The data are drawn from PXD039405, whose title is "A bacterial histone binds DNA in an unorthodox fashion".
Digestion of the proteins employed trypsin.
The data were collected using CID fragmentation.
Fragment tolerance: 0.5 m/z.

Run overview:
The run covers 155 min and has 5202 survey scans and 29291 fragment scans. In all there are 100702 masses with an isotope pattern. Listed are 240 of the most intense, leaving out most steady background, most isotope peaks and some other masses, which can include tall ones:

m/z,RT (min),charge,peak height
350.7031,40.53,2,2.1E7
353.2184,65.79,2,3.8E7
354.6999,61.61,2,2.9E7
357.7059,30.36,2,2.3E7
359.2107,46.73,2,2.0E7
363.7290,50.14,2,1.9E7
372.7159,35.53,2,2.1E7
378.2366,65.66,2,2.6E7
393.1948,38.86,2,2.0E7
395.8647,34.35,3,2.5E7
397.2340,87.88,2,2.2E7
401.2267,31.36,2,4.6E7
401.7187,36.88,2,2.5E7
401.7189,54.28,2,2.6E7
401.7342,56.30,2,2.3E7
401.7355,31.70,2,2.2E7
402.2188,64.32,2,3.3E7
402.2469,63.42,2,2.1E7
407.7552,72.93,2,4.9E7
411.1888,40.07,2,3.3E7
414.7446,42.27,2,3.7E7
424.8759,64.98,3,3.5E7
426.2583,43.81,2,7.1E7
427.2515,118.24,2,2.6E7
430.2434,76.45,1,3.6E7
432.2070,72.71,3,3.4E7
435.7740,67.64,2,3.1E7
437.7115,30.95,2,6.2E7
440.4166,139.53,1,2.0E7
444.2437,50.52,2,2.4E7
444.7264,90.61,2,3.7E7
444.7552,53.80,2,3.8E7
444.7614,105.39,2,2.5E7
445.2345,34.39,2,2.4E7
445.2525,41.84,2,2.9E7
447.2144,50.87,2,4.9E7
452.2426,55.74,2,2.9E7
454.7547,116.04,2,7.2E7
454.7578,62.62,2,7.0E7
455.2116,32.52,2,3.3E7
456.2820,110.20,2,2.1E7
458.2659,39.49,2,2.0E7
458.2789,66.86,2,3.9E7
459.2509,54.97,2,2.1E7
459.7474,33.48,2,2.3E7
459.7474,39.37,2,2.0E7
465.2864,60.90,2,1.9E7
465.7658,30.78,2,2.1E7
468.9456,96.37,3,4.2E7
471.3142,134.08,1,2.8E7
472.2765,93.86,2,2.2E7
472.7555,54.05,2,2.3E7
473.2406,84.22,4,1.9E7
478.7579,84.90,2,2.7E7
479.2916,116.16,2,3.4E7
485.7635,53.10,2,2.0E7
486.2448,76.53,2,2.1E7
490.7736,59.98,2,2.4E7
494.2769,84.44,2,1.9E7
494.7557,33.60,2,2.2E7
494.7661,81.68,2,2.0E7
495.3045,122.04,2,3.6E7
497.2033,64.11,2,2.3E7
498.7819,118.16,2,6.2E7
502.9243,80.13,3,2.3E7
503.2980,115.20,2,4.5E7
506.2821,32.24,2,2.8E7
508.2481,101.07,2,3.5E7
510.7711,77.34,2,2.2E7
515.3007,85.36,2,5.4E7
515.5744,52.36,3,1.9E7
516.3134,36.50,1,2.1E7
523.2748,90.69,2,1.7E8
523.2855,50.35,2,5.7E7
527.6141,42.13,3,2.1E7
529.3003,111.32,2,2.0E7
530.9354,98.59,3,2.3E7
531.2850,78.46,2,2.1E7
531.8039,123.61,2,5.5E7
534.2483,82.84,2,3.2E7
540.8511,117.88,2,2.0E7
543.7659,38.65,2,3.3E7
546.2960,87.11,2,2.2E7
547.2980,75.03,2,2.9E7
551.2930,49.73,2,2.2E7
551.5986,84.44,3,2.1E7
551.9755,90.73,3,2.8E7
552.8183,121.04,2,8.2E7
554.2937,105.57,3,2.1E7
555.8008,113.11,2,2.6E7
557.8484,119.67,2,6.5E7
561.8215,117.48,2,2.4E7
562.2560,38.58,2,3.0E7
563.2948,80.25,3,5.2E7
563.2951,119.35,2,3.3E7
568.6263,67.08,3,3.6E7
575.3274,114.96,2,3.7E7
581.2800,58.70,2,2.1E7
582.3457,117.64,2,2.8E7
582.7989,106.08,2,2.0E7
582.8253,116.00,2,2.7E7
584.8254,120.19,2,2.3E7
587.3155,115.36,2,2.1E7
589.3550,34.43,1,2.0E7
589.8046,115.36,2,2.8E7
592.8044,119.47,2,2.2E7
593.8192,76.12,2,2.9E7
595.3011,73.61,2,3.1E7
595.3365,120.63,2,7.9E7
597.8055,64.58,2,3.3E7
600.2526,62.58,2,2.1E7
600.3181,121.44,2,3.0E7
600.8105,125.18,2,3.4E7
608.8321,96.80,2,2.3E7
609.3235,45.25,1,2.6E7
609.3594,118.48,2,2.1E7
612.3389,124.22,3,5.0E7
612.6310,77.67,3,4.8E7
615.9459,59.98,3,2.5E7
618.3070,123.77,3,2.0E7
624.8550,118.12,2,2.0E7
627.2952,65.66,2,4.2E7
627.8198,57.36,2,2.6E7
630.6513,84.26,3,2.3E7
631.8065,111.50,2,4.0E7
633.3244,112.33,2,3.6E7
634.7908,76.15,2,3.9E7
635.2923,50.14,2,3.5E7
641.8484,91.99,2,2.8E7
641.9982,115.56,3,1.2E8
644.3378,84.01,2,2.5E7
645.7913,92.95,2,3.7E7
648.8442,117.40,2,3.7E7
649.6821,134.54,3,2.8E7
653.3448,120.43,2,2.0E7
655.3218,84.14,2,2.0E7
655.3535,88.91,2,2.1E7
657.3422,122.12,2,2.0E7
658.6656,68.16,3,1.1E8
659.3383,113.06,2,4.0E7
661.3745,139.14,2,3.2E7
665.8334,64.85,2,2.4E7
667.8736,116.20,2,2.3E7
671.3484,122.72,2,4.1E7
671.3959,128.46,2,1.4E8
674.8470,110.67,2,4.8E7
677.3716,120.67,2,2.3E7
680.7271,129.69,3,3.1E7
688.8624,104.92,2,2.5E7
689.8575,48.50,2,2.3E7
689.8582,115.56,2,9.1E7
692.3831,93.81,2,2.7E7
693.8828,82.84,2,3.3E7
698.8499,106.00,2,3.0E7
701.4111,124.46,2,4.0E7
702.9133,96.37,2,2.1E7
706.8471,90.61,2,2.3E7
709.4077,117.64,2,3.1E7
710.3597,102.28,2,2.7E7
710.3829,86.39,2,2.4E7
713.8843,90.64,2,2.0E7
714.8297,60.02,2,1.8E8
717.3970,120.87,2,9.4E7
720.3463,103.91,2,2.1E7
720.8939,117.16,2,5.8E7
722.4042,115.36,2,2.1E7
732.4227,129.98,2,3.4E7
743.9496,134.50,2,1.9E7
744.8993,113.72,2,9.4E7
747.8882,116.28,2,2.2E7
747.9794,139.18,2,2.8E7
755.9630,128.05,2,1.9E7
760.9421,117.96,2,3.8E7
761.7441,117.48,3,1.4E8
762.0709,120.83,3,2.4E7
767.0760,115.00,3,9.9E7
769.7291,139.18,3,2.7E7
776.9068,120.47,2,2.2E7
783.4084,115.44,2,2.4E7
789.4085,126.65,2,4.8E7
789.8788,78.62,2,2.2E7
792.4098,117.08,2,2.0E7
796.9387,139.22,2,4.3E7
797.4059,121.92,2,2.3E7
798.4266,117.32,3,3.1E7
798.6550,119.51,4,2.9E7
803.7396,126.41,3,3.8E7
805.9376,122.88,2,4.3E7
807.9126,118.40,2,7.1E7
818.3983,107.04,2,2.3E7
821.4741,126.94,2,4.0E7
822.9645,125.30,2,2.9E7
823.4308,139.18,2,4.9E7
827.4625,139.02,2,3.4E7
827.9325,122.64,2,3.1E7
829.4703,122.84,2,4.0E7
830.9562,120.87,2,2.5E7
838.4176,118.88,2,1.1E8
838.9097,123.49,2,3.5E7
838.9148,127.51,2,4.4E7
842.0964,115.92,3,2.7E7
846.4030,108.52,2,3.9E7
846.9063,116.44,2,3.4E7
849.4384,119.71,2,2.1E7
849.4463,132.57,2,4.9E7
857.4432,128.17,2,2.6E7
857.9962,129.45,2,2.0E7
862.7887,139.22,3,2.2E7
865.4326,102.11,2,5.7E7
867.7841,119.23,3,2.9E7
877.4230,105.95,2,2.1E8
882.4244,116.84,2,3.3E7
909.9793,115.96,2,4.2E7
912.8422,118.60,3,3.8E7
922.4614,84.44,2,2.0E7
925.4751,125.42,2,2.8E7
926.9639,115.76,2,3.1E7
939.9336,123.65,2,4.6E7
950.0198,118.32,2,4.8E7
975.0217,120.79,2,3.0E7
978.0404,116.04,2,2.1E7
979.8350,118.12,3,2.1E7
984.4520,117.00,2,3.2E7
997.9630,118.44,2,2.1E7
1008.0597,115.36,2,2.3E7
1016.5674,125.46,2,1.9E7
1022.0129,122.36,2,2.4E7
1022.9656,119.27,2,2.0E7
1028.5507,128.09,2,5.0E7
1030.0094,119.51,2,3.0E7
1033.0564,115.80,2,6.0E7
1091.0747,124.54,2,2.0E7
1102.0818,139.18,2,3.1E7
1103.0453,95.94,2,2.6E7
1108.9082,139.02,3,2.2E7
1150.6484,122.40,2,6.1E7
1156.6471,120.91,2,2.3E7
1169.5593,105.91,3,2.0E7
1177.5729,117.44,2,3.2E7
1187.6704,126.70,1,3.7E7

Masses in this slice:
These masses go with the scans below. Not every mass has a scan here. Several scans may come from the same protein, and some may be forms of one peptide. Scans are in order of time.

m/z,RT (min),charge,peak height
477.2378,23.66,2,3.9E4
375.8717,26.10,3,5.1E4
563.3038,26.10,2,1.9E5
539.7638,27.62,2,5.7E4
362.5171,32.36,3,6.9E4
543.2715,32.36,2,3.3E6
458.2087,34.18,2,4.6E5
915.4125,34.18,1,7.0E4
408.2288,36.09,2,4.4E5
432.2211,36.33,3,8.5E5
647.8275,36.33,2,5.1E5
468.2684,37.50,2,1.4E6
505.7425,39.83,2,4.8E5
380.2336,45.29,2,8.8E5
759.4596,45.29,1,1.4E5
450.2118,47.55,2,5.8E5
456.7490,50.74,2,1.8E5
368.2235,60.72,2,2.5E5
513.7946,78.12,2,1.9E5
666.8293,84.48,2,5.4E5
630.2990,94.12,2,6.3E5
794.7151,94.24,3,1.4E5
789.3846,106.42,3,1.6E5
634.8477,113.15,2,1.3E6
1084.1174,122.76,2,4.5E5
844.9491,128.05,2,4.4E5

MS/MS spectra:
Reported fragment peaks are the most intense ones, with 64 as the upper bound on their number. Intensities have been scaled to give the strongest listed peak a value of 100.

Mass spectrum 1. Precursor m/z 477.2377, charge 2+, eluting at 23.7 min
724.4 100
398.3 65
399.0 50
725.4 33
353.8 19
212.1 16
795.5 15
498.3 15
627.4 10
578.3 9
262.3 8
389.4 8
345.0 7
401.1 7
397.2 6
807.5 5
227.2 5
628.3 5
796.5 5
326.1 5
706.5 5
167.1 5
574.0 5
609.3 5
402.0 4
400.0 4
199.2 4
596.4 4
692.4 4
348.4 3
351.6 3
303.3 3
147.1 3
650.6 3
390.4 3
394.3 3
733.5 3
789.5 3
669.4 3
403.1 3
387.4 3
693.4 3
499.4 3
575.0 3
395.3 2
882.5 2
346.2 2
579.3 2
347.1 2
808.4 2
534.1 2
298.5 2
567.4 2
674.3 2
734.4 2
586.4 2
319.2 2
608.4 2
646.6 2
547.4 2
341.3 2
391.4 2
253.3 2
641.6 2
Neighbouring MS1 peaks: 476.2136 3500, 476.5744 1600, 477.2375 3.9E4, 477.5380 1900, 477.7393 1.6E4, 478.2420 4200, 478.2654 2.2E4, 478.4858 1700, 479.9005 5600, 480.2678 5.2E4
Fragment assignments: 147.1 y1, 212.1 b3-H2O, 262.3 y2, 353.8 y6-H2O^2, 398.3 y7^2, 498.3 y4, 499.4 y4 13C, 609.3 y5-H2O, 627.4 y5, 628.3 y5 13C, 674.3 b7-H2O, 692.4 b7, 706.5 y6-H2O, 724.4 y6, 725.4 y6 13C, 789.5 b8-H2O, 795.5 y7, 796.5 y7 13C, 807.5 b8, 808.4 b8 13C, 882.5 y8
Candidates:
1) ASAPEVHDK - 99%
Protein: Ribosomal RNA small subunit methyltransferase J (rsmJ, Q6MQB7)

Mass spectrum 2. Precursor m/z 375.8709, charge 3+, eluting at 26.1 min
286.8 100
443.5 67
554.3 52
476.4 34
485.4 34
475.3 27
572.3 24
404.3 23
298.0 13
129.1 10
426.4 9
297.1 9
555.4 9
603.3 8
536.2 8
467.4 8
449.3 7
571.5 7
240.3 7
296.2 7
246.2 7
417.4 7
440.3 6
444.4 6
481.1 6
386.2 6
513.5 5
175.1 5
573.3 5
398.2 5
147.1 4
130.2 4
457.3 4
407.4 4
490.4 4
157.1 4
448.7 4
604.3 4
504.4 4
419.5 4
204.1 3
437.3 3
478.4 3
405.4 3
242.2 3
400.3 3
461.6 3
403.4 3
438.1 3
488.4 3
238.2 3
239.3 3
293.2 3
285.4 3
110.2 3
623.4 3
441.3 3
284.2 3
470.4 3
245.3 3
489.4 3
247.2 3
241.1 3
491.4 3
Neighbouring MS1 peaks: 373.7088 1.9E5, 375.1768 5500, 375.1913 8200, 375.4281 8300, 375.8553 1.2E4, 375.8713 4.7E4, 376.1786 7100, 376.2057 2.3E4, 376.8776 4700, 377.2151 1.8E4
Fragment assignments: 129.1 a2 or y1-H2O, 147.1 y1, 204.1 y2, 286.8 y6^2, 404.3 y4, 405.4 y4 13C, 426.4 b9^2, 467.4 b5, 475.3 y5, 476.4 y10-H2O^2, 485.4 y10^2, 554.3 b6, 555.4 b6 13C, 572.3 y6, 573.3 y6 13C
Candidates:
1) GVRPGSPAEAGK - 99%
Protein: Dienelactone hydrolase family protein (Bd0982, Q6MP81)

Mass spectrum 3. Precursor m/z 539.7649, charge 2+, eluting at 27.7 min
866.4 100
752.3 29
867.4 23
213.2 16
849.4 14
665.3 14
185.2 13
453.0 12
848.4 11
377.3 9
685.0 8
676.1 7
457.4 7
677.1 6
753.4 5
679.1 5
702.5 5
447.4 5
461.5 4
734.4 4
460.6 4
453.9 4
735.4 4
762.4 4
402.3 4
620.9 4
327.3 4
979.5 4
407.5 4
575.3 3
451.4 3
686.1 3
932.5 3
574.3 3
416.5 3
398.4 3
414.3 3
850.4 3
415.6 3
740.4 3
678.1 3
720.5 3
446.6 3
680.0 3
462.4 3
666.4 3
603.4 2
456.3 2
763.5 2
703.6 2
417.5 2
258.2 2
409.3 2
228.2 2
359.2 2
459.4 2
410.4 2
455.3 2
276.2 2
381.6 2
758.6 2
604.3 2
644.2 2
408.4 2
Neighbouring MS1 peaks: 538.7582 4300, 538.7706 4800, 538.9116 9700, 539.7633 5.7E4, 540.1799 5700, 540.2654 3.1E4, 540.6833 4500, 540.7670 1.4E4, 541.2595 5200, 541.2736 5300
Fragment assignments: 185.2 a2, 213.2 b2, 258.2 y2-H2O, 276.2 y2, 327.3 b3, 359.2 y3-H2O, 377.3 y3, 414.3 b4, 574.3 b5, 665.3 y5, 666.4 y5 13C, 734.4 y6-H2O, 752.3 y6, 753.4 y6 13C, 848.4 y7-H2O, 849.4 y7-NH3, 850.4 y7-NH3 13C, 866.4 y7, 867.4 y7 13C, 932.5 b8, 979.5 y8
Candidates:
1) VLNSC(+57.02)QTEK - 99%
Protein: Outer membrane lipoprotein Blc (blc, Q6MH35)

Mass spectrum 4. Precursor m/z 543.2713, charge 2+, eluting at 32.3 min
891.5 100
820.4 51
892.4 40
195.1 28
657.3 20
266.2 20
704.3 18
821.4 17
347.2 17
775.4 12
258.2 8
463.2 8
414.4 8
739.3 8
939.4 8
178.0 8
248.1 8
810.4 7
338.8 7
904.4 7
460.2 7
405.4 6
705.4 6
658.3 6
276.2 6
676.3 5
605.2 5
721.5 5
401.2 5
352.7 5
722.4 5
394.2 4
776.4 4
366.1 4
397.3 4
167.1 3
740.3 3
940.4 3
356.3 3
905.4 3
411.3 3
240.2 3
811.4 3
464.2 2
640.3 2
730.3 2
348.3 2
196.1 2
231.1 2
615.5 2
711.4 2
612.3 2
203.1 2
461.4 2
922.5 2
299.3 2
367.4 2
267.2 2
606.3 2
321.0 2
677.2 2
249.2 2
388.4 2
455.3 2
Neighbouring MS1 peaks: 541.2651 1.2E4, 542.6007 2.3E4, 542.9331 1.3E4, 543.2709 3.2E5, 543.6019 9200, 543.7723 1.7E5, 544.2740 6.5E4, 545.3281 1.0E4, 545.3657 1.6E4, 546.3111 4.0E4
Fragment assignments: 167.1 a2, 195.1 b2, 248.1 b3-H2O, 258.2 y2-H2O, 266.2 b3, 276.2 y2, 347.2 y3, 401.2 a4, 612.3 a6, 657.3 y6, 658.3 y6 13C, 711.4 a7, 739.3 b7, 740.3 b7 13C, 810.4 b8, 811.4 b8 13C, 820.4 y7, 821.4 y7 13C, 891.5 y8, 892.4 y8 13C, 922.5 b9-NH3, 939.4 b9, 940.4 b9 13C
Candidates:
1) GHAYNPVAEK - 99%
Protein: Dienelactone hydrolase family protein (Bd0982, Q6MP81)

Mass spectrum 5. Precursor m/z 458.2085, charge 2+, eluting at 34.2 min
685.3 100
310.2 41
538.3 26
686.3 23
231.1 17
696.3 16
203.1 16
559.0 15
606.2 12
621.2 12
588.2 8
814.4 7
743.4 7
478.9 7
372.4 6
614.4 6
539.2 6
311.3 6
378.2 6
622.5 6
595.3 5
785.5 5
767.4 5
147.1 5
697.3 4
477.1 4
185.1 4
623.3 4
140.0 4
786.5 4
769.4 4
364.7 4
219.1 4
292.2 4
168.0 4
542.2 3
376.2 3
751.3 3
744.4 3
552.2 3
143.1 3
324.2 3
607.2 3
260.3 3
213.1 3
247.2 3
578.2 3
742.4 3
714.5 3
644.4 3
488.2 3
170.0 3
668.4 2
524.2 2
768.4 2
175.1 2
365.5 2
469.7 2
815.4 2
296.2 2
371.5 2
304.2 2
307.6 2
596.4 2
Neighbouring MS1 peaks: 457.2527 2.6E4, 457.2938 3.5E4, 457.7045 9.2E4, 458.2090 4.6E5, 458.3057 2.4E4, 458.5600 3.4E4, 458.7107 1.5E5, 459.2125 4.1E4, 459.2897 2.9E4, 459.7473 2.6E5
Fragment assignments: 147.1 y1, 203.1 a2, 213.1 b2-H2O, 231.1 b2, 292.2 y2-H2O, 310.2 y2, 378.2 b3, 538.3 y4, 539.2 y4 13C, 588.2 b5-H2O, 606.2 b5, 607.2 b5 13C, 685.3 y5, 686.3 y5 13C, 751.3 b6-H2O, 769.4 b6, 814.4 y6, 815.4 y6 13C
Candidates:
1) TEM(+15.99)VEYK - 99%
Protein: Dienelactone hydrolase family protein (Bd0982, Q6MP81)

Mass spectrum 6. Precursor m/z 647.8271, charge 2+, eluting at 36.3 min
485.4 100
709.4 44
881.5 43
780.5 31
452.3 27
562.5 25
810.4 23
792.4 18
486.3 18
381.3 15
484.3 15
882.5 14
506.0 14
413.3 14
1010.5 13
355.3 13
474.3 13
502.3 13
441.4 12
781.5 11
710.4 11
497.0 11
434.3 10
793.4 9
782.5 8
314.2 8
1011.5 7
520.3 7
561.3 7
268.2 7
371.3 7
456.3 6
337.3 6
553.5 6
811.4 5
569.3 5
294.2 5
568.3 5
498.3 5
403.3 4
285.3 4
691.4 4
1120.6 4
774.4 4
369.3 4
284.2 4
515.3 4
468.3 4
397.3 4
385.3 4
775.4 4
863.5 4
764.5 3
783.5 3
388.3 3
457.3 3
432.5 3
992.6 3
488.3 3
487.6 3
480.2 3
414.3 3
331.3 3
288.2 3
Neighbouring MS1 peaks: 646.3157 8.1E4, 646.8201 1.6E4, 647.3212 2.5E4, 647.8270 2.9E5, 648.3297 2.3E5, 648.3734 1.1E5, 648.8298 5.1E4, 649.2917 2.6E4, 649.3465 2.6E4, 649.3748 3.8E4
Fragment assignments: 268.2 b3-NH3, 285.3 b3, 355.3 y6^2, 371.3 y3-NH3, 388.3 y3, 397.3 b4-NH3, 414.3 b4, 441.4 y8^2, 468.3 y4-NH3, 485.4 y4, 486.3 y4 13C, 497.0 y9-H2O^2, 498.3 b5-NH3, 506.0 y9^2, 515.3 b5, 562.5 y10^2, 568.3 b6-H2O, 569.3 b6-NH3, 691.4 y6-H2O, 709.4 y6, 710.4 y6 13C, 780.5 y7, 781.5 y7 13C, 792.4 b8-H2O, 810.4 b8, 811.4 b8 13C, 863.5 y8-H2O, 881.5 y8, 882.5 y8 13C, 992.6 y9-H2O, 1010.5 y9, 1011.5 y9 13C, 1120.6 b11
Candidates:
1) GNLETASHPNVR - 99%
Protein: Putative metal-dependent hydrolase (Bd2896, Q6MJ87)

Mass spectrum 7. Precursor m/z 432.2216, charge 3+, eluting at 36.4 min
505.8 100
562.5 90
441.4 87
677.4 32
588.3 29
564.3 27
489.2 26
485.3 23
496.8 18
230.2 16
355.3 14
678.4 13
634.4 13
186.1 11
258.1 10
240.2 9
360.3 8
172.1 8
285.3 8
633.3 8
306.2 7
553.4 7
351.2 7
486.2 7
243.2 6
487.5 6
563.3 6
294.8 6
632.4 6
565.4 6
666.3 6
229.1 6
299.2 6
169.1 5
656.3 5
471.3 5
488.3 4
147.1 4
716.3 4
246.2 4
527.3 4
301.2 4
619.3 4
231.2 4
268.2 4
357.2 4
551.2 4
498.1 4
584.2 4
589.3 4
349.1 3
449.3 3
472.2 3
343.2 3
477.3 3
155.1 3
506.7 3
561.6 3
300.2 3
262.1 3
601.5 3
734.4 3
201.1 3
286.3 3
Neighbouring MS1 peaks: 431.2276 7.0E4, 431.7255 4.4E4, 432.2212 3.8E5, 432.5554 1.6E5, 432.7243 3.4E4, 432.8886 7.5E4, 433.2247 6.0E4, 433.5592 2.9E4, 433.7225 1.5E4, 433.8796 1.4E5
Same neutral mass as scan 6, at another charge and at about the same time. The peaks in common include scan 6's y4, y6^2, y8^2, y9^2 and y10^2.
Fragment assignments: 172.1 b2, 258.1 b5^2, 355.3 y6^2, 441.4 y8^2, 485.3 y4, 486.2 y4 13C, 496.8 y9-H2O^2, 505.8 y9^2, 562.5 y10^2
Candidates:
1) GNLETASHPNVR - 99%
Protein: Putative metal-dependent hydrolase (Bd2896, Q6MJ87)

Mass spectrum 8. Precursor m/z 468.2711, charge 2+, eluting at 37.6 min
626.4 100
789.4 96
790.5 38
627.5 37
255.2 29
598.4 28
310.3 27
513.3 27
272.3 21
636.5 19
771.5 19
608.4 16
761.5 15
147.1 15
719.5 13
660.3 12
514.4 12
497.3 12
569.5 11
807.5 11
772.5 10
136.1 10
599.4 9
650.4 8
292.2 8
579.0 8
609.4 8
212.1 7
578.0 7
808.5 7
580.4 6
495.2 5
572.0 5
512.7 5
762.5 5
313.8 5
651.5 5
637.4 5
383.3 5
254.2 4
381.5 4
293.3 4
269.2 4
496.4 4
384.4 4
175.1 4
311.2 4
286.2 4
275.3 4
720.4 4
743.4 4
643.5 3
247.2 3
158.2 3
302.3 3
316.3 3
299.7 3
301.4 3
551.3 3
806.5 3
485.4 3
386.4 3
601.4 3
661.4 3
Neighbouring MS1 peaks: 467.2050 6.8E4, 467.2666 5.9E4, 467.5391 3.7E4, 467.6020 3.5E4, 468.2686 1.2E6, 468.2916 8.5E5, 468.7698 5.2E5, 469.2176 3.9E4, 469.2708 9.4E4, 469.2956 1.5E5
Fragment assignments: 136.1 imm Y, 147.1 y1, 269.2 b2-NH3, 286.2 b2, 292.2 y2-H2O, 310.3 y2, 495.2 b4-H2O, 513.3 b4, 514.4 b4 13C, 551.3 y4, 598.4 a5, 608.4 b5-H2O, 626.4 b5, 627.5 b5 13C, 650.4 y5, 761.5 a6, 771.5 b6-H2O, 789.4 b6, 790.5 b6 13C, 806.5 y6
Candidates:
1) ERVQLYK - 99%
Protein: Large ribosomal subunit protein bL19 (rplS, Q6ML99)

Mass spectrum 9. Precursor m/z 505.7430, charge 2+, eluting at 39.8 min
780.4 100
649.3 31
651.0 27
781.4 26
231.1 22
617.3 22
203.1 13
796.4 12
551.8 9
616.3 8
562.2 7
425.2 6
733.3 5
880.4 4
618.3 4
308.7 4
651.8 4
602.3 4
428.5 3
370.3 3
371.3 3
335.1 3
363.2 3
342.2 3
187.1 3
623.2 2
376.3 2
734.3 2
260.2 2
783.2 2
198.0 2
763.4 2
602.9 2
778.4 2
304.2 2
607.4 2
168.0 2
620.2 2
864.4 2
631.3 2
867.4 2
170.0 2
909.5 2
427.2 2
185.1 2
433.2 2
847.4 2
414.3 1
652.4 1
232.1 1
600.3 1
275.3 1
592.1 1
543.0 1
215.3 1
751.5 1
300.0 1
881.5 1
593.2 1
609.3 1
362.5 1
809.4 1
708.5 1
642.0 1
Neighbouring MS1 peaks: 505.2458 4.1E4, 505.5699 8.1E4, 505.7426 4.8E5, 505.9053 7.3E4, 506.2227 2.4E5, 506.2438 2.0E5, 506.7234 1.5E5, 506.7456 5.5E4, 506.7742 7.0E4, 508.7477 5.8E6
Fragment assignments: 203.1 a2, 231.1 b2, 260.2 y2, 370.3 y3-H2O, 376.3 b3-H2O, 617.3 y5, 618.3 y5 13C, 623.2 b5, 733.3 b6-H2O, 763.4 y6-NH3, 780.4 y6, 781.4 y6 13C
Candidates:
1) TEYNDQIK - 99%
Protein: Coiled coil domain-containing protein (Bd3498, Q6MHP2)

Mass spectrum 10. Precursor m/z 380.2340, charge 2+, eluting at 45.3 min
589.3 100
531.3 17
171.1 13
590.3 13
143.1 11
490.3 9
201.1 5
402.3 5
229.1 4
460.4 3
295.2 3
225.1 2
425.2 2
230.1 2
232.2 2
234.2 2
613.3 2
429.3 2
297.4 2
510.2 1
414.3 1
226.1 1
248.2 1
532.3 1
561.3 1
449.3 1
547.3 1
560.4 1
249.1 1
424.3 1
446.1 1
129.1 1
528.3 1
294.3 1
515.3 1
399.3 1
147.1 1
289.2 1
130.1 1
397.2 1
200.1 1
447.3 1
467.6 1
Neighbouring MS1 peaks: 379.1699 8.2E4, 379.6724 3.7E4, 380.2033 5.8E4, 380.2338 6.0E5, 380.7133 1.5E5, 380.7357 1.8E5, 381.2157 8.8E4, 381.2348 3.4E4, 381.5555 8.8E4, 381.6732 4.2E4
Fragment assignments: 143.1 a2, 171.1 b2, 295.2 y5^2, 490.3 y4, 589.3 y5, 590.3 y5 13C
Candidates:
1) AVVEITK - 95%
Protein: Thioredoxin (trx, Q6MRB6)

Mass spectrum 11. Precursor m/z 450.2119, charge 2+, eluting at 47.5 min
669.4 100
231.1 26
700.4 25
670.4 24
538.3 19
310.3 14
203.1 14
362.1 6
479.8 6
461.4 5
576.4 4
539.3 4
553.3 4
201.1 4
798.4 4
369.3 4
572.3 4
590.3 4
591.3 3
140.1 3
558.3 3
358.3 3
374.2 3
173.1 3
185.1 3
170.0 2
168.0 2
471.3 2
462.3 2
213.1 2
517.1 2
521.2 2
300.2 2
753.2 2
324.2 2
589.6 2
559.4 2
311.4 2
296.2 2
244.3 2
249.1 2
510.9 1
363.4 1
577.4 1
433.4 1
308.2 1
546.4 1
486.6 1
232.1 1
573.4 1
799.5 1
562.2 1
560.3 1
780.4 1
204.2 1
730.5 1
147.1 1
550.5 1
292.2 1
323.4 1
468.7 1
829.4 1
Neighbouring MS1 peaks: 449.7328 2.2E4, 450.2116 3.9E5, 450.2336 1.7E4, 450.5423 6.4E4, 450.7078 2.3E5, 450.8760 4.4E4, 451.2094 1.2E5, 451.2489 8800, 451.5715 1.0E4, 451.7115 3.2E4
Against scan 5, this peptide measures about 15.99 Da lighter. The peaks in common include that scan's b2, y2 and y4. Shifted by that mass: scan 5's b3 to 362.1, b5 to 590.3, y5 to 669.4, y6 to 798.4.
Fragment assignments: 203.1 a2, 231.1 b2, 310.3 y2, 362.1 b3, 461.4 b4, 462.3 b4 13C, 538.3 y4, 539.3 y4 13C, 572.3 b5-H2O, 573.4 b5-H2O 13C, 590.3 b5, 669.4 y5, 670.4 y5 13C, 798.4 y6, 799.5 y6 13C
Candidates:
1) TEMVEYK - 99%
Protein: Dienelactone hydrolase family protein (Bd0982, Q6MP81)

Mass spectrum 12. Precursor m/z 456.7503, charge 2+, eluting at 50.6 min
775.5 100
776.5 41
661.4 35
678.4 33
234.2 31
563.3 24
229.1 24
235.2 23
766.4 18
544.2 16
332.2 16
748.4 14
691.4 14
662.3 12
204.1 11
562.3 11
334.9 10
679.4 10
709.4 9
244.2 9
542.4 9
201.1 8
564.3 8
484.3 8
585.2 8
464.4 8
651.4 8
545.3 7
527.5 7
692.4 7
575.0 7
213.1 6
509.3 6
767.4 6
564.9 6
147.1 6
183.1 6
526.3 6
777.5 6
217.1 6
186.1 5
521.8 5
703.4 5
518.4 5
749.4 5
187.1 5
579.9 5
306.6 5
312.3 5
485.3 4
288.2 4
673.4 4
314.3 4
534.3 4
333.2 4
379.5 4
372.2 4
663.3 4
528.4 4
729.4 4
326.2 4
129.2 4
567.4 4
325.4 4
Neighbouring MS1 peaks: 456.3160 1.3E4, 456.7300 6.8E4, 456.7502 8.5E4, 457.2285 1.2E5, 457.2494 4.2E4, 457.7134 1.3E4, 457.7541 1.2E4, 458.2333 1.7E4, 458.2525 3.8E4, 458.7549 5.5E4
Fragment assignments: 129.2 y1-H2O, 147.1 y1, 186.1 y2-H2O, 204.1 y2, 217.1 b2-H2O, 235.2 b2, 332.2 b3-H2O, 464.4 y4, 534.3 a5, 562.3 b5, 563.3 y5, 564.3 y5 13C, 661.4 y6-NH3, 662.3 y6-NH3 13C, 678.4 y6, 679.4 y6 13C, 691.4 b6-H2O, 692.4 b6-H2O 13C, 709.4 b6, 748.4 b7-H2O, 749.4 b7-H2O 13C, 766.4 b7, 767.4 b7 13C, 775.5 y7, 776.5 y7 13C
Candidates:
1) HPDVIFGK - 99%
Protein: Thioredoxin (trx, Q6MRB6)

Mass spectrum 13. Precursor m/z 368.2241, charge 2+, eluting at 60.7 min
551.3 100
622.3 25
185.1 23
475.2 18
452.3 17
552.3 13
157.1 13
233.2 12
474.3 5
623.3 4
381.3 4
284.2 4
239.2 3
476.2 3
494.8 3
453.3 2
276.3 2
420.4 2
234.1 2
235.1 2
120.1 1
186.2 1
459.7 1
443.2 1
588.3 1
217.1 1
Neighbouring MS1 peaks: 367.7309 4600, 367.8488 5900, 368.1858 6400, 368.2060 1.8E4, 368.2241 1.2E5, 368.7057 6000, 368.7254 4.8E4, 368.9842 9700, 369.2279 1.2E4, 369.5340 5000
Fragment assignments: 120.1 imm F, 157.1 a2, 185.1 b2, 284.2 b3, 381.3 y3, 452.3 y4, 453.3 y4 13C, 474.3 a5, 551.3 y5, 552.3 y5 13C, 622.3 y6, 623.3 y6 13C
Candidates:
1) IAVAFSK - 99%
Protein: Ribonuclease H (rnhA, Q6MIM3)

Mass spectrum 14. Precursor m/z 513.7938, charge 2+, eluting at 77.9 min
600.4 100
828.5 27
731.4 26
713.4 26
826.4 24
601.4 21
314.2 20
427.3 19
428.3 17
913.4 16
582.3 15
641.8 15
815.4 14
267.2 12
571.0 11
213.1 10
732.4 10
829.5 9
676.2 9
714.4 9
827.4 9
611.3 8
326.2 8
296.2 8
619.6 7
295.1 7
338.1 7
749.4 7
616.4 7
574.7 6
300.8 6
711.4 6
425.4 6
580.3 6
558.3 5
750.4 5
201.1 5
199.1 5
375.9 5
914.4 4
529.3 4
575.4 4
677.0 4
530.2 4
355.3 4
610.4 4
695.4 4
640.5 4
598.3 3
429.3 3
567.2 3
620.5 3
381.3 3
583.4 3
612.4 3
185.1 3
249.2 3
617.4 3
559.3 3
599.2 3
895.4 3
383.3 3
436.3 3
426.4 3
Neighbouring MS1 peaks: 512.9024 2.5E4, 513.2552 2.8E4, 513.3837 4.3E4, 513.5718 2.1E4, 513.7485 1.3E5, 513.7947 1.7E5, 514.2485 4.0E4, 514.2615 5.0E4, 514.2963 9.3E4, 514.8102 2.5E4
Fragment assignments: 199.1 b2, 296.2 b3-H2O, 314.2 b3, 427.3 b4, 582.3 y6-H2O, 600.4 y6, 601.4 y6 13C, 695.4 y7-H2O, 713.4 y7, 714.4 y7 13C, 749.4 b8-H2O, 828.5 y8, 829.5 y8 13C
Candidates:
1) TPDLPAATLK - 90%
Protein: Outer membrane lipoprotein Blc (blc, Q6MH35)

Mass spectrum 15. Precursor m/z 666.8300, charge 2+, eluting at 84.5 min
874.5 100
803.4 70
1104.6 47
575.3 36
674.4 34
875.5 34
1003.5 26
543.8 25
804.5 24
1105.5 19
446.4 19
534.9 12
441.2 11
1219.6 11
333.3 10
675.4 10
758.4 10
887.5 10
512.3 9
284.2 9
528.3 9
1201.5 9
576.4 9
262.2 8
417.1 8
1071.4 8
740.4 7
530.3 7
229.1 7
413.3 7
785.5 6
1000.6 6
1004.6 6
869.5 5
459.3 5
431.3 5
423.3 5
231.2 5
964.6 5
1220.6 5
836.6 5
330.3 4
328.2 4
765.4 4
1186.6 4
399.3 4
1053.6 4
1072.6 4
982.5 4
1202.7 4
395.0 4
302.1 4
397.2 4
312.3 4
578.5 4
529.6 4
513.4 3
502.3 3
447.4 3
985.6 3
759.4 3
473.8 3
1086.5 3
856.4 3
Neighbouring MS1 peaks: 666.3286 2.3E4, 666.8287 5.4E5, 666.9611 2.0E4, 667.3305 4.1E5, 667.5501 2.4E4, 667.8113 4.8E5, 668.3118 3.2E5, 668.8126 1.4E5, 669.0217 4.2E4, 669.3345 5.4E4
Fragment assignments: 229.1 b2, 262.2 y2, 312.3 b3-H2O, 330.3 b3, 333.3 y3, 431.3 a4, 441.2 b4-H2O, 446.4 y4, 447.4 y4 13C, 459.3 b4, 512.3 b5-H2O, 513.4 b5-H2O 13C, 530.3 b5, 543.8 y10-H2O^2, 575.3 y5, 576.4 y5 13C, 674.4 y6, 675.4 y6 13C, 740.4 b7-H2O, 758.4 b7, 759.4 b7 13C, 785.5 y7-H2O, 803.4 y7, 804.5 y7 13C, 856.4 y8-H2O, 869.5 b8-H2O, 874.5 y8, 875.5 y8 13C, 887.5 b8, 982.5 b9-H2O, 985.6 y9-H2O, 1000.6 b9, 1003.5 y9, 1004.6 y9 13C, 1053.6 b10-H2O, 1071.4 b10, 1072.6 b10 13C, 1086.5 y10-H2O, 1104.6 y10, 1105.5 y10 13C, 1186.6 b11, 1201.5 y11-H2O, 1202.7 y11-H2O 13C, 1219.6 y11, 1220.6 y11 13C
Candidates:
1) IDTEAEVELADK - 99%
Protein: Thioredoxin (trx, Q6MRB6)

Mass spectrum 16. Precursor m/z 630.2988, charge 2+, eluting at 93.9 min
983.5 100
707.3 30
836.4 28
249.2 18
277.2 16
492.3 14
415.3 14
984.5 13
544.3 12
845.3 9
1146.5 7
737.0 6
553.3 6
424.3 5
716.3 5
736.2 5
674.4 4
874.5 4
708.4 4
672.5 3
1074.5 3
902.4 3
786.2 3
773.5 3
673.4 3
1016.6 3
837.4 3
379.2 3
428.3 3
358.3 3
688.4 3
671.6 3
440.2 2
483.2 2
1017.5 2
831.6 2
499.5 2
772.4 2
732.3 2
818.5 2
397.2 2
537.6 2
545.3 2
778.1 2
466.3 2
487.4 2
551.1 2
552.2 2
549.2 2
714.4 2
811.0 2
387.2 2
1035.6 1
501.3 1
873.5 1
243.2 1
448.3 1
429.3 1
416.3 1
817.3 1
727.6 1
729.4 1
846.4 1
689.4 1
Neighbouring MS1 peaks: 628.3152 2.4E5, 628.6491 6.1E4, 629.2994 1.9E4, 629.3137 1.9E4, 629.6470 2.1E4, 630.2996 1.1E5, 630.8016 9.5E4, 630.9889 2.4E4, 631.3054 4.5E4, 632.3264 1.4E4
Fragment assignments: 249.2 a2, 277.2 b2, 358.3 y4, 415.3 y5, 416.3 y5 13C, 424.3 b3, 492.3 y9^2, 544.3 y6, 545.3 y6 13C, 553.3 b4, 688.4 a5, 707.3 y7, 708.4 y7 13C, 716.3 b5, 836.4 y8, 837.4 y8 13C, 845.3 b6, 846.4 b6 13C, 874.5 a7, 902.4 b7, 983.5 y9, 984.5 y9 13C, 1146.5 y10
Candidates:
1) IYFEYEGPGGK - 99%
Protein: DUF3108 domain-containing protein (Bd2103, Q6MLB1)

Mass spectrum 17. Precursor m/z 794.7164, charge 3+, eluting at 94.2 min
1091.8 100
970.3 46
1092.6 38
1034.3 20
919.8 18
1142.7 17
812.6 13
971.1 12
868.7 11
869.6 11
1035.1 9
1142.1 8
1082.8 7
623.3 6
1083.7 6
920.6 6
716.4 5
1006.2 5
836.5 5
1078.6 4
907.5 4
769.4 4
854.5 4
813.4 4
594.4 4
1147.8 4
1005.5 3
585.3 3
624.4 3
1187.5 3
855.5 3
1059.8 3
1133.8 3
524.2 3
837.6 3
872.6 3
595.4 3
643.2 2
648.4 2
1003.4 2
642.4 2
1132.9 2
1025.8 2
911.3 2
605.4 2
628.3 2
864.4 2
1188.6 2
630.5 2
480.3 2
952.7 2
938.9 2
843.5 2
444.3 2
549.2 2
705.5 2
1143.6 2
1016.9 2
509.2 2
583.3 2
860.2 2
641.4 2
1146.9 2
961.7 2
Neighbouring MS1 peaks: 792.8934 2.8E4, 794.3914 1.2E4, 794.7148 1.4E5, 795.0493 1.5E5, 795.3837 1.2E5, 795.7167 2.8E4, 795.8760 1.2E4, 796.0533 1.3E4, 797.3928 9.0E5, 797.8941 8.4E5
Fragment assignments: 444.3 b5, 594.4 y11^2, 628.3 b7-H2O, 769.4 y7, 812.6 y14^2, 854.5 b9-H2O, 855.5 b9-H2O 13C, 868.7 y8 or y15^2, 872.6 b9, 919.8 y16^2, 970.3 y17^2, 1005.5 y18^2, 1034.3 y19^2, 1091.8 y20^2, 1142.1 y21^2, 1187.5 y11, 1188.6 y11 13C
Candidates:
1) VTDGATTLLYC(+57.02)GDM(+15.99)VPTSTHVK - 99%
Protein: Putative metal-dependent hydrolase (Bd2896, Q6MJ87)

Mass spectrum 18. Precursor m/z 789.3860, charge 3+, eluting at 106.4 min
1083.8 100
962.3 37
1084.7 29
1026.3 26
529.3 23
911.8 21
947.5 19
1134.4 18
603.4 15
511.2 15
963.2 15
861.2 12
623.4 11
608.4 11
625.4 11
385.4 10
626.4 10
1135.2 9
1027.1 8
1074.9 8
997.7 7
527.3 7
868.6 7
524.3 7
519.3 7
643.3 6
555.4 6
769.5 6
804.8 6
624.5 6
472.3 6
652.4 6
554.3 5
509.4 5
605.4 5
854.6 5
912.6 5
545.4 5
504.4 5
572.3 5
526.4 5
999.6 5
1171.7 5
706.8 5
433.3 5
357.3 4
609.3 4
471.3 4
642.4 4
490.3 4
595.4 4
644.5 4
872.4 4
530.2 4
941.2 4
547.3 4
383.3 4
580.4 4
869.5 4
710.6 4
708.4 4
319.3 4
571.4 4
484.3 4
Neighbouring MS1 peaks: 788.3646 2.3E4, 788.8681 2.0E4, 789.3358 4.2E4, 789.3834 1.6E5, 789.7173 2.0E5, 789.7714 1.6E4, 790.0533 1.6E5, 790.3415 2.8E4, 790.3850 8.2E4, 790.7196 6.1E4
Relative to scan 17, the neutral mass is about 15.99 Da lighter. Recurring here: that scan's b9 and y7. Shifted by that mass, divided by the ion's charge: scan 17's y11 to 1171.7, y16^2 to 911.8, y17^2 to 962.3, y18^2 to 997.7, y19^2 to 1026.3.
Fragment assignments: 383.3 y3, 385.4 y7^2 or y11-H2O^3, 484.3 y4, 527.3 b6-H2O, 545.4 b6, 554.3 y5-NH3, 571.4 y5, 608.4 y16^3, 769.5 y7, 861.2 y15^2, 868.6 y8, 869.5 y8 13C, 872.4 b9, 911.8 y16^2, 962.3 y17^2, 997.7 y18^2, 999.6 y9, 1026.3 y19^2, 1083.8 y20^2, 1134.4 y21^2, 1171.7 y11
Candidates:
1) VTDGATTLLYC(+57.02)GDMVPTSTHVK - 99%
Protein: Putative metal-dependent hydrolase (Bd2896, Q6MJ87)

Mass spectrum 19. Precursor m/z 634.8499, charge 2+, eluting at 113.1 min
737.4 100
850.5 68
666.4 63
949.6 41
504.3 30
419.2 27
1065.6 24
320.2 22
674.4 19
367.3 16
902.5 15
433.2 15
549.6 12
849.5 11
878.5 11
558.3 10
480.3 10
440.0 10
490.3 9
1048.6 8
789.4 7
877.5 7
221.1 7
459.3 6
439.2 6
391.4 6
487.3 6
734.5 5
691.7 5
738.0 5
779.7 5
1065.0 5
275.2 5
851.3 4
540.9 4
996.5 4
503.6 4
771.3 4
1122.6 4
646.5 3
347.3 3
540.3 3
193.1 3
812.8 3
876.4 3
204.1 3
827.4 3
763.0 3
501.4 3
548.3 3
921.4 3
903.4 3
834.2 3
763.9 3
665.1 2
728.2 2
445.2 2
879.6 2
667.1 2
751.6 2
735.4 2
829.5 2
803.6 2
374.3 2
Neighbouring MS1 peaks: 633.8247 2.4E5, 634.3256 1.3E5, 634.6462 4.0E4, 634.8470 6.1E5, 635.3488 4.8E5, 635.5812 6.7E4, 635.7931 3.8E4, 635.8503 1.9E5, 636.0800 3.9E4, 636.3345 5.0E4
Fragment assignments: 193.1 a2, 204.1 y2, 221.1 b2, 320.2 b3, 367.3 y3, 391.4 a4, 419.2 b4, 480.3 y4, 504.3 a5, 646.5 a7, 666.4 y6, 674.4 b7, 737.4 y7, 789.4 b8, 850.5 y8, 902.5 b9, 903.4 b9 13C, 949.6 y9, 1048.6 y10, 1065.6 b10, 1122.6 b11
Candidates:
1) GYVVLAADIYGK - 99%
Protein: Dienelactone hydrolase family protein (Bd0982, Q6MP81)

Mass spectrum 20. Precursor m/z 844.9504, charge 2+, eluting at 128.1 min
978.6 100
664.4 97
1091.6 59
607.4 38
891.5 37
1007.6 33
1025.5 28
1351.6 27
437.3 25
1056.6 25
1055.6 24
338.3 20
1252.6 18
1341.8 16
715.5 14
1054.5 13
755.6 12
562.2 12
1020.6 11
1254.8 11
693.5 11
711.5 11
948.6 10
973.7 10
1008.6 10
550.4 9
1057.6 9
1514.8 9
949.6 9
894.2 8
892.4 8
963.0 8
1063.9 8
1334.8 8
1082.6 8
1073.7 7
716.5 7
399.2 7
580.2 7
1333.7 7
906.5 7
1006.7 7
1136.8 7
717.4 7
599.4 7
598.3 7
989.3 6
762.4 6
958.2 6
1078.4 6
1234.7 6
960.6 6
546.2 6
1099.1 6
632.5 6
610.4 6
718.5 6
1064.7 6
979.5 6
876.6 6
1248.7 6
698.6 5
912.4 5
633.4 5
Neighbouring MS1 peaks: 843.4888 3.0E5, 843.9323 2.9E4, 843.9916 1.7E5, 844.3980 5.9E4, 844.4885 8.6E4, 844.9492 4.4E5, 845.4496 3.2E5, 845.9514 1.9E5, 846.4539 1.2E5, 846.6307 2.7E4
Fragment assignments: 338.3 y2, 437.3 y3, 550.4 y4, 580.2 b5-H2O, 598.3 b5, 607.4 y5, 664.4 y6, 693.5 b6-H2O, 711.5 b6, 891.5 y8, 892.4 y8 13C, 912.4 b8, 960.6 y9-H2O, 978.6 y9, 979.5 y9 13C, 1007.6 b9-H2O, 1008.6 b9-H2O 13C, 1025.5 b9, 1073.7 y10-H2O, 1082.6 b10, 1091.6 y10, 1234.7 b12-H2O, 1252.6 b12, 1254.8 y11, 1333.7 b13-H2O, 1334.8 b13-NH3, 1341.8 y12, 1351.6 b13, 1514.8 b14
Candidates:
1) Q(+0.98)AFSYLSNLGGLVYR - 90%
Protein: a variant or close relative of Ribonuclease H (rnhA, Q6MIM3)

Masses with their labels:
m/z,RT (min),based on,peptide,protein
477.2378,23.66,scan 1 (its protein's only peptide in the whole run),ASAPEVHDK,rsmJ (rests on one peptide)
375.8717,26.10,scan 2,GVRPGSPAEAGK,Dienelactone hydrolase family protein (Q6MP81)
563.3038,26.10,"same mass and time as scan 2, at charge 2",GVRPGSPAEAGK,Dienelactone hydrolase family protein (Q6MP81)
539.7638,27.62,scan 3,VLNSC(+57.02)QTEK,blc
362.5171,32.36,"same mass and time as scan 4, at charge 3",GHAYNPVAEK,Dienelactone hydrolase family protein (Q6MP81)
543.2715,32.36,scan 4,GHAYNPVAEK,Dienelactone hydrolase family protein (Q6MP81)
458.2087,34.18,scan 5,TEM(+15.99)VEYK,Dienelactone hydrolase family protein (Q6MP81)
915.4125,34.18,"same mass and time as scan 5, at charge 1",TEM(+15.99)VEYK,Dienelactone hydrolase family protein (Q6MP81)
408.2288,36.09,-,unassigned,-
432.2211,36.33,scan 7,GNLETASHPNVR,Putative metal-dependent hydrolase (Q6MJ87)
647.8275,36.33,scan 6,GNLETASHPNVR,Putative metal-dependent hydrolase (Q6MJ87)
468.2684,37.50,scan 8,ERVQLYK,rplS
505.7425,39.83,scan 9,TEYNDQIK,Coiled coil domain-containing protein (Q6MHP2)
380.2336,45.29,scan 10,AVVEITK,trx
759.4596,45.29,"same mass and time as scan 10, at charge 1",AVVEITK,trx
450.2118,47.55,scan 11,TEMVEYK,Dienelactone hydrolase family protein (Q6MP81)
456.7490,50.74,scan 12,HPDVIFGK,trx
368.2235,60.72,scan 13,IAVAFSK,rnhA
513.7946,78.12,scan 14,TPDLPAATLK,blc
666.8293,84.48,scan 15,IDTEAEVELADK,trx
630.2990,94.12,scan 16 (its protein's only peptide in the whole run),IYFEYEGPGGK,DUF3108 domain-containing protein (Q6MLB1) (rests on one peptide)
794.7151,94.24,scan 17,VTDGATTLLYC(+57.02)GDM(+15.99)VPTSTHVK,Putative metal-dependent hydrolase (Q6MJ87)
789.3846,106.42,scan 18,VTDGATTLLYC(+57.02)GDMVPTSTHVK,Putative metal-dependent hydrolase (Q6MJ87)
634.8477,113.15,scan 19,GYVVLAADIYGK,Dienelactone hydrolase family protein (Q6MP81)
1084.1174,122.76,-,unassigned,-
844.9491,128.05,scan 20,Q(+0.98)AFSYLSNLGGLVYR,a variant or close relative of rnhA

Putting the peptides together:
- Scans 2, 4, 5, 11 and 19: 4 peptides of Dienelactone hydrolase family protein (Bd0982, Q6MP81). These scans cover residues 24-30, 77-100 and 235-244 of its 262 residues.
- Scans 3 and 14: 2 peptides of Outer membrane lipoprotein Blc (blc, Q6MH35). These scans cover residues 70-78 and 146-155 of its 189 residues.
- Scans 6, 7, 17 and 18: 2 peptides of Putative metal-dependent hydrolase (Bd2896, Q6MJ87). These scans cover residues 140-151 and 201-222 of its 282 residues.
- Scans 10, 12 and 15: 3 peptides of Thioredoxin (trx, Q6MRB6). These scans cover residues 2-8 and 47-66 of its 116 residues.
- Scans 13 and 20: 2 peptides of Ribonuclease H (rnhA, Q6MIM3) or of its close relatives.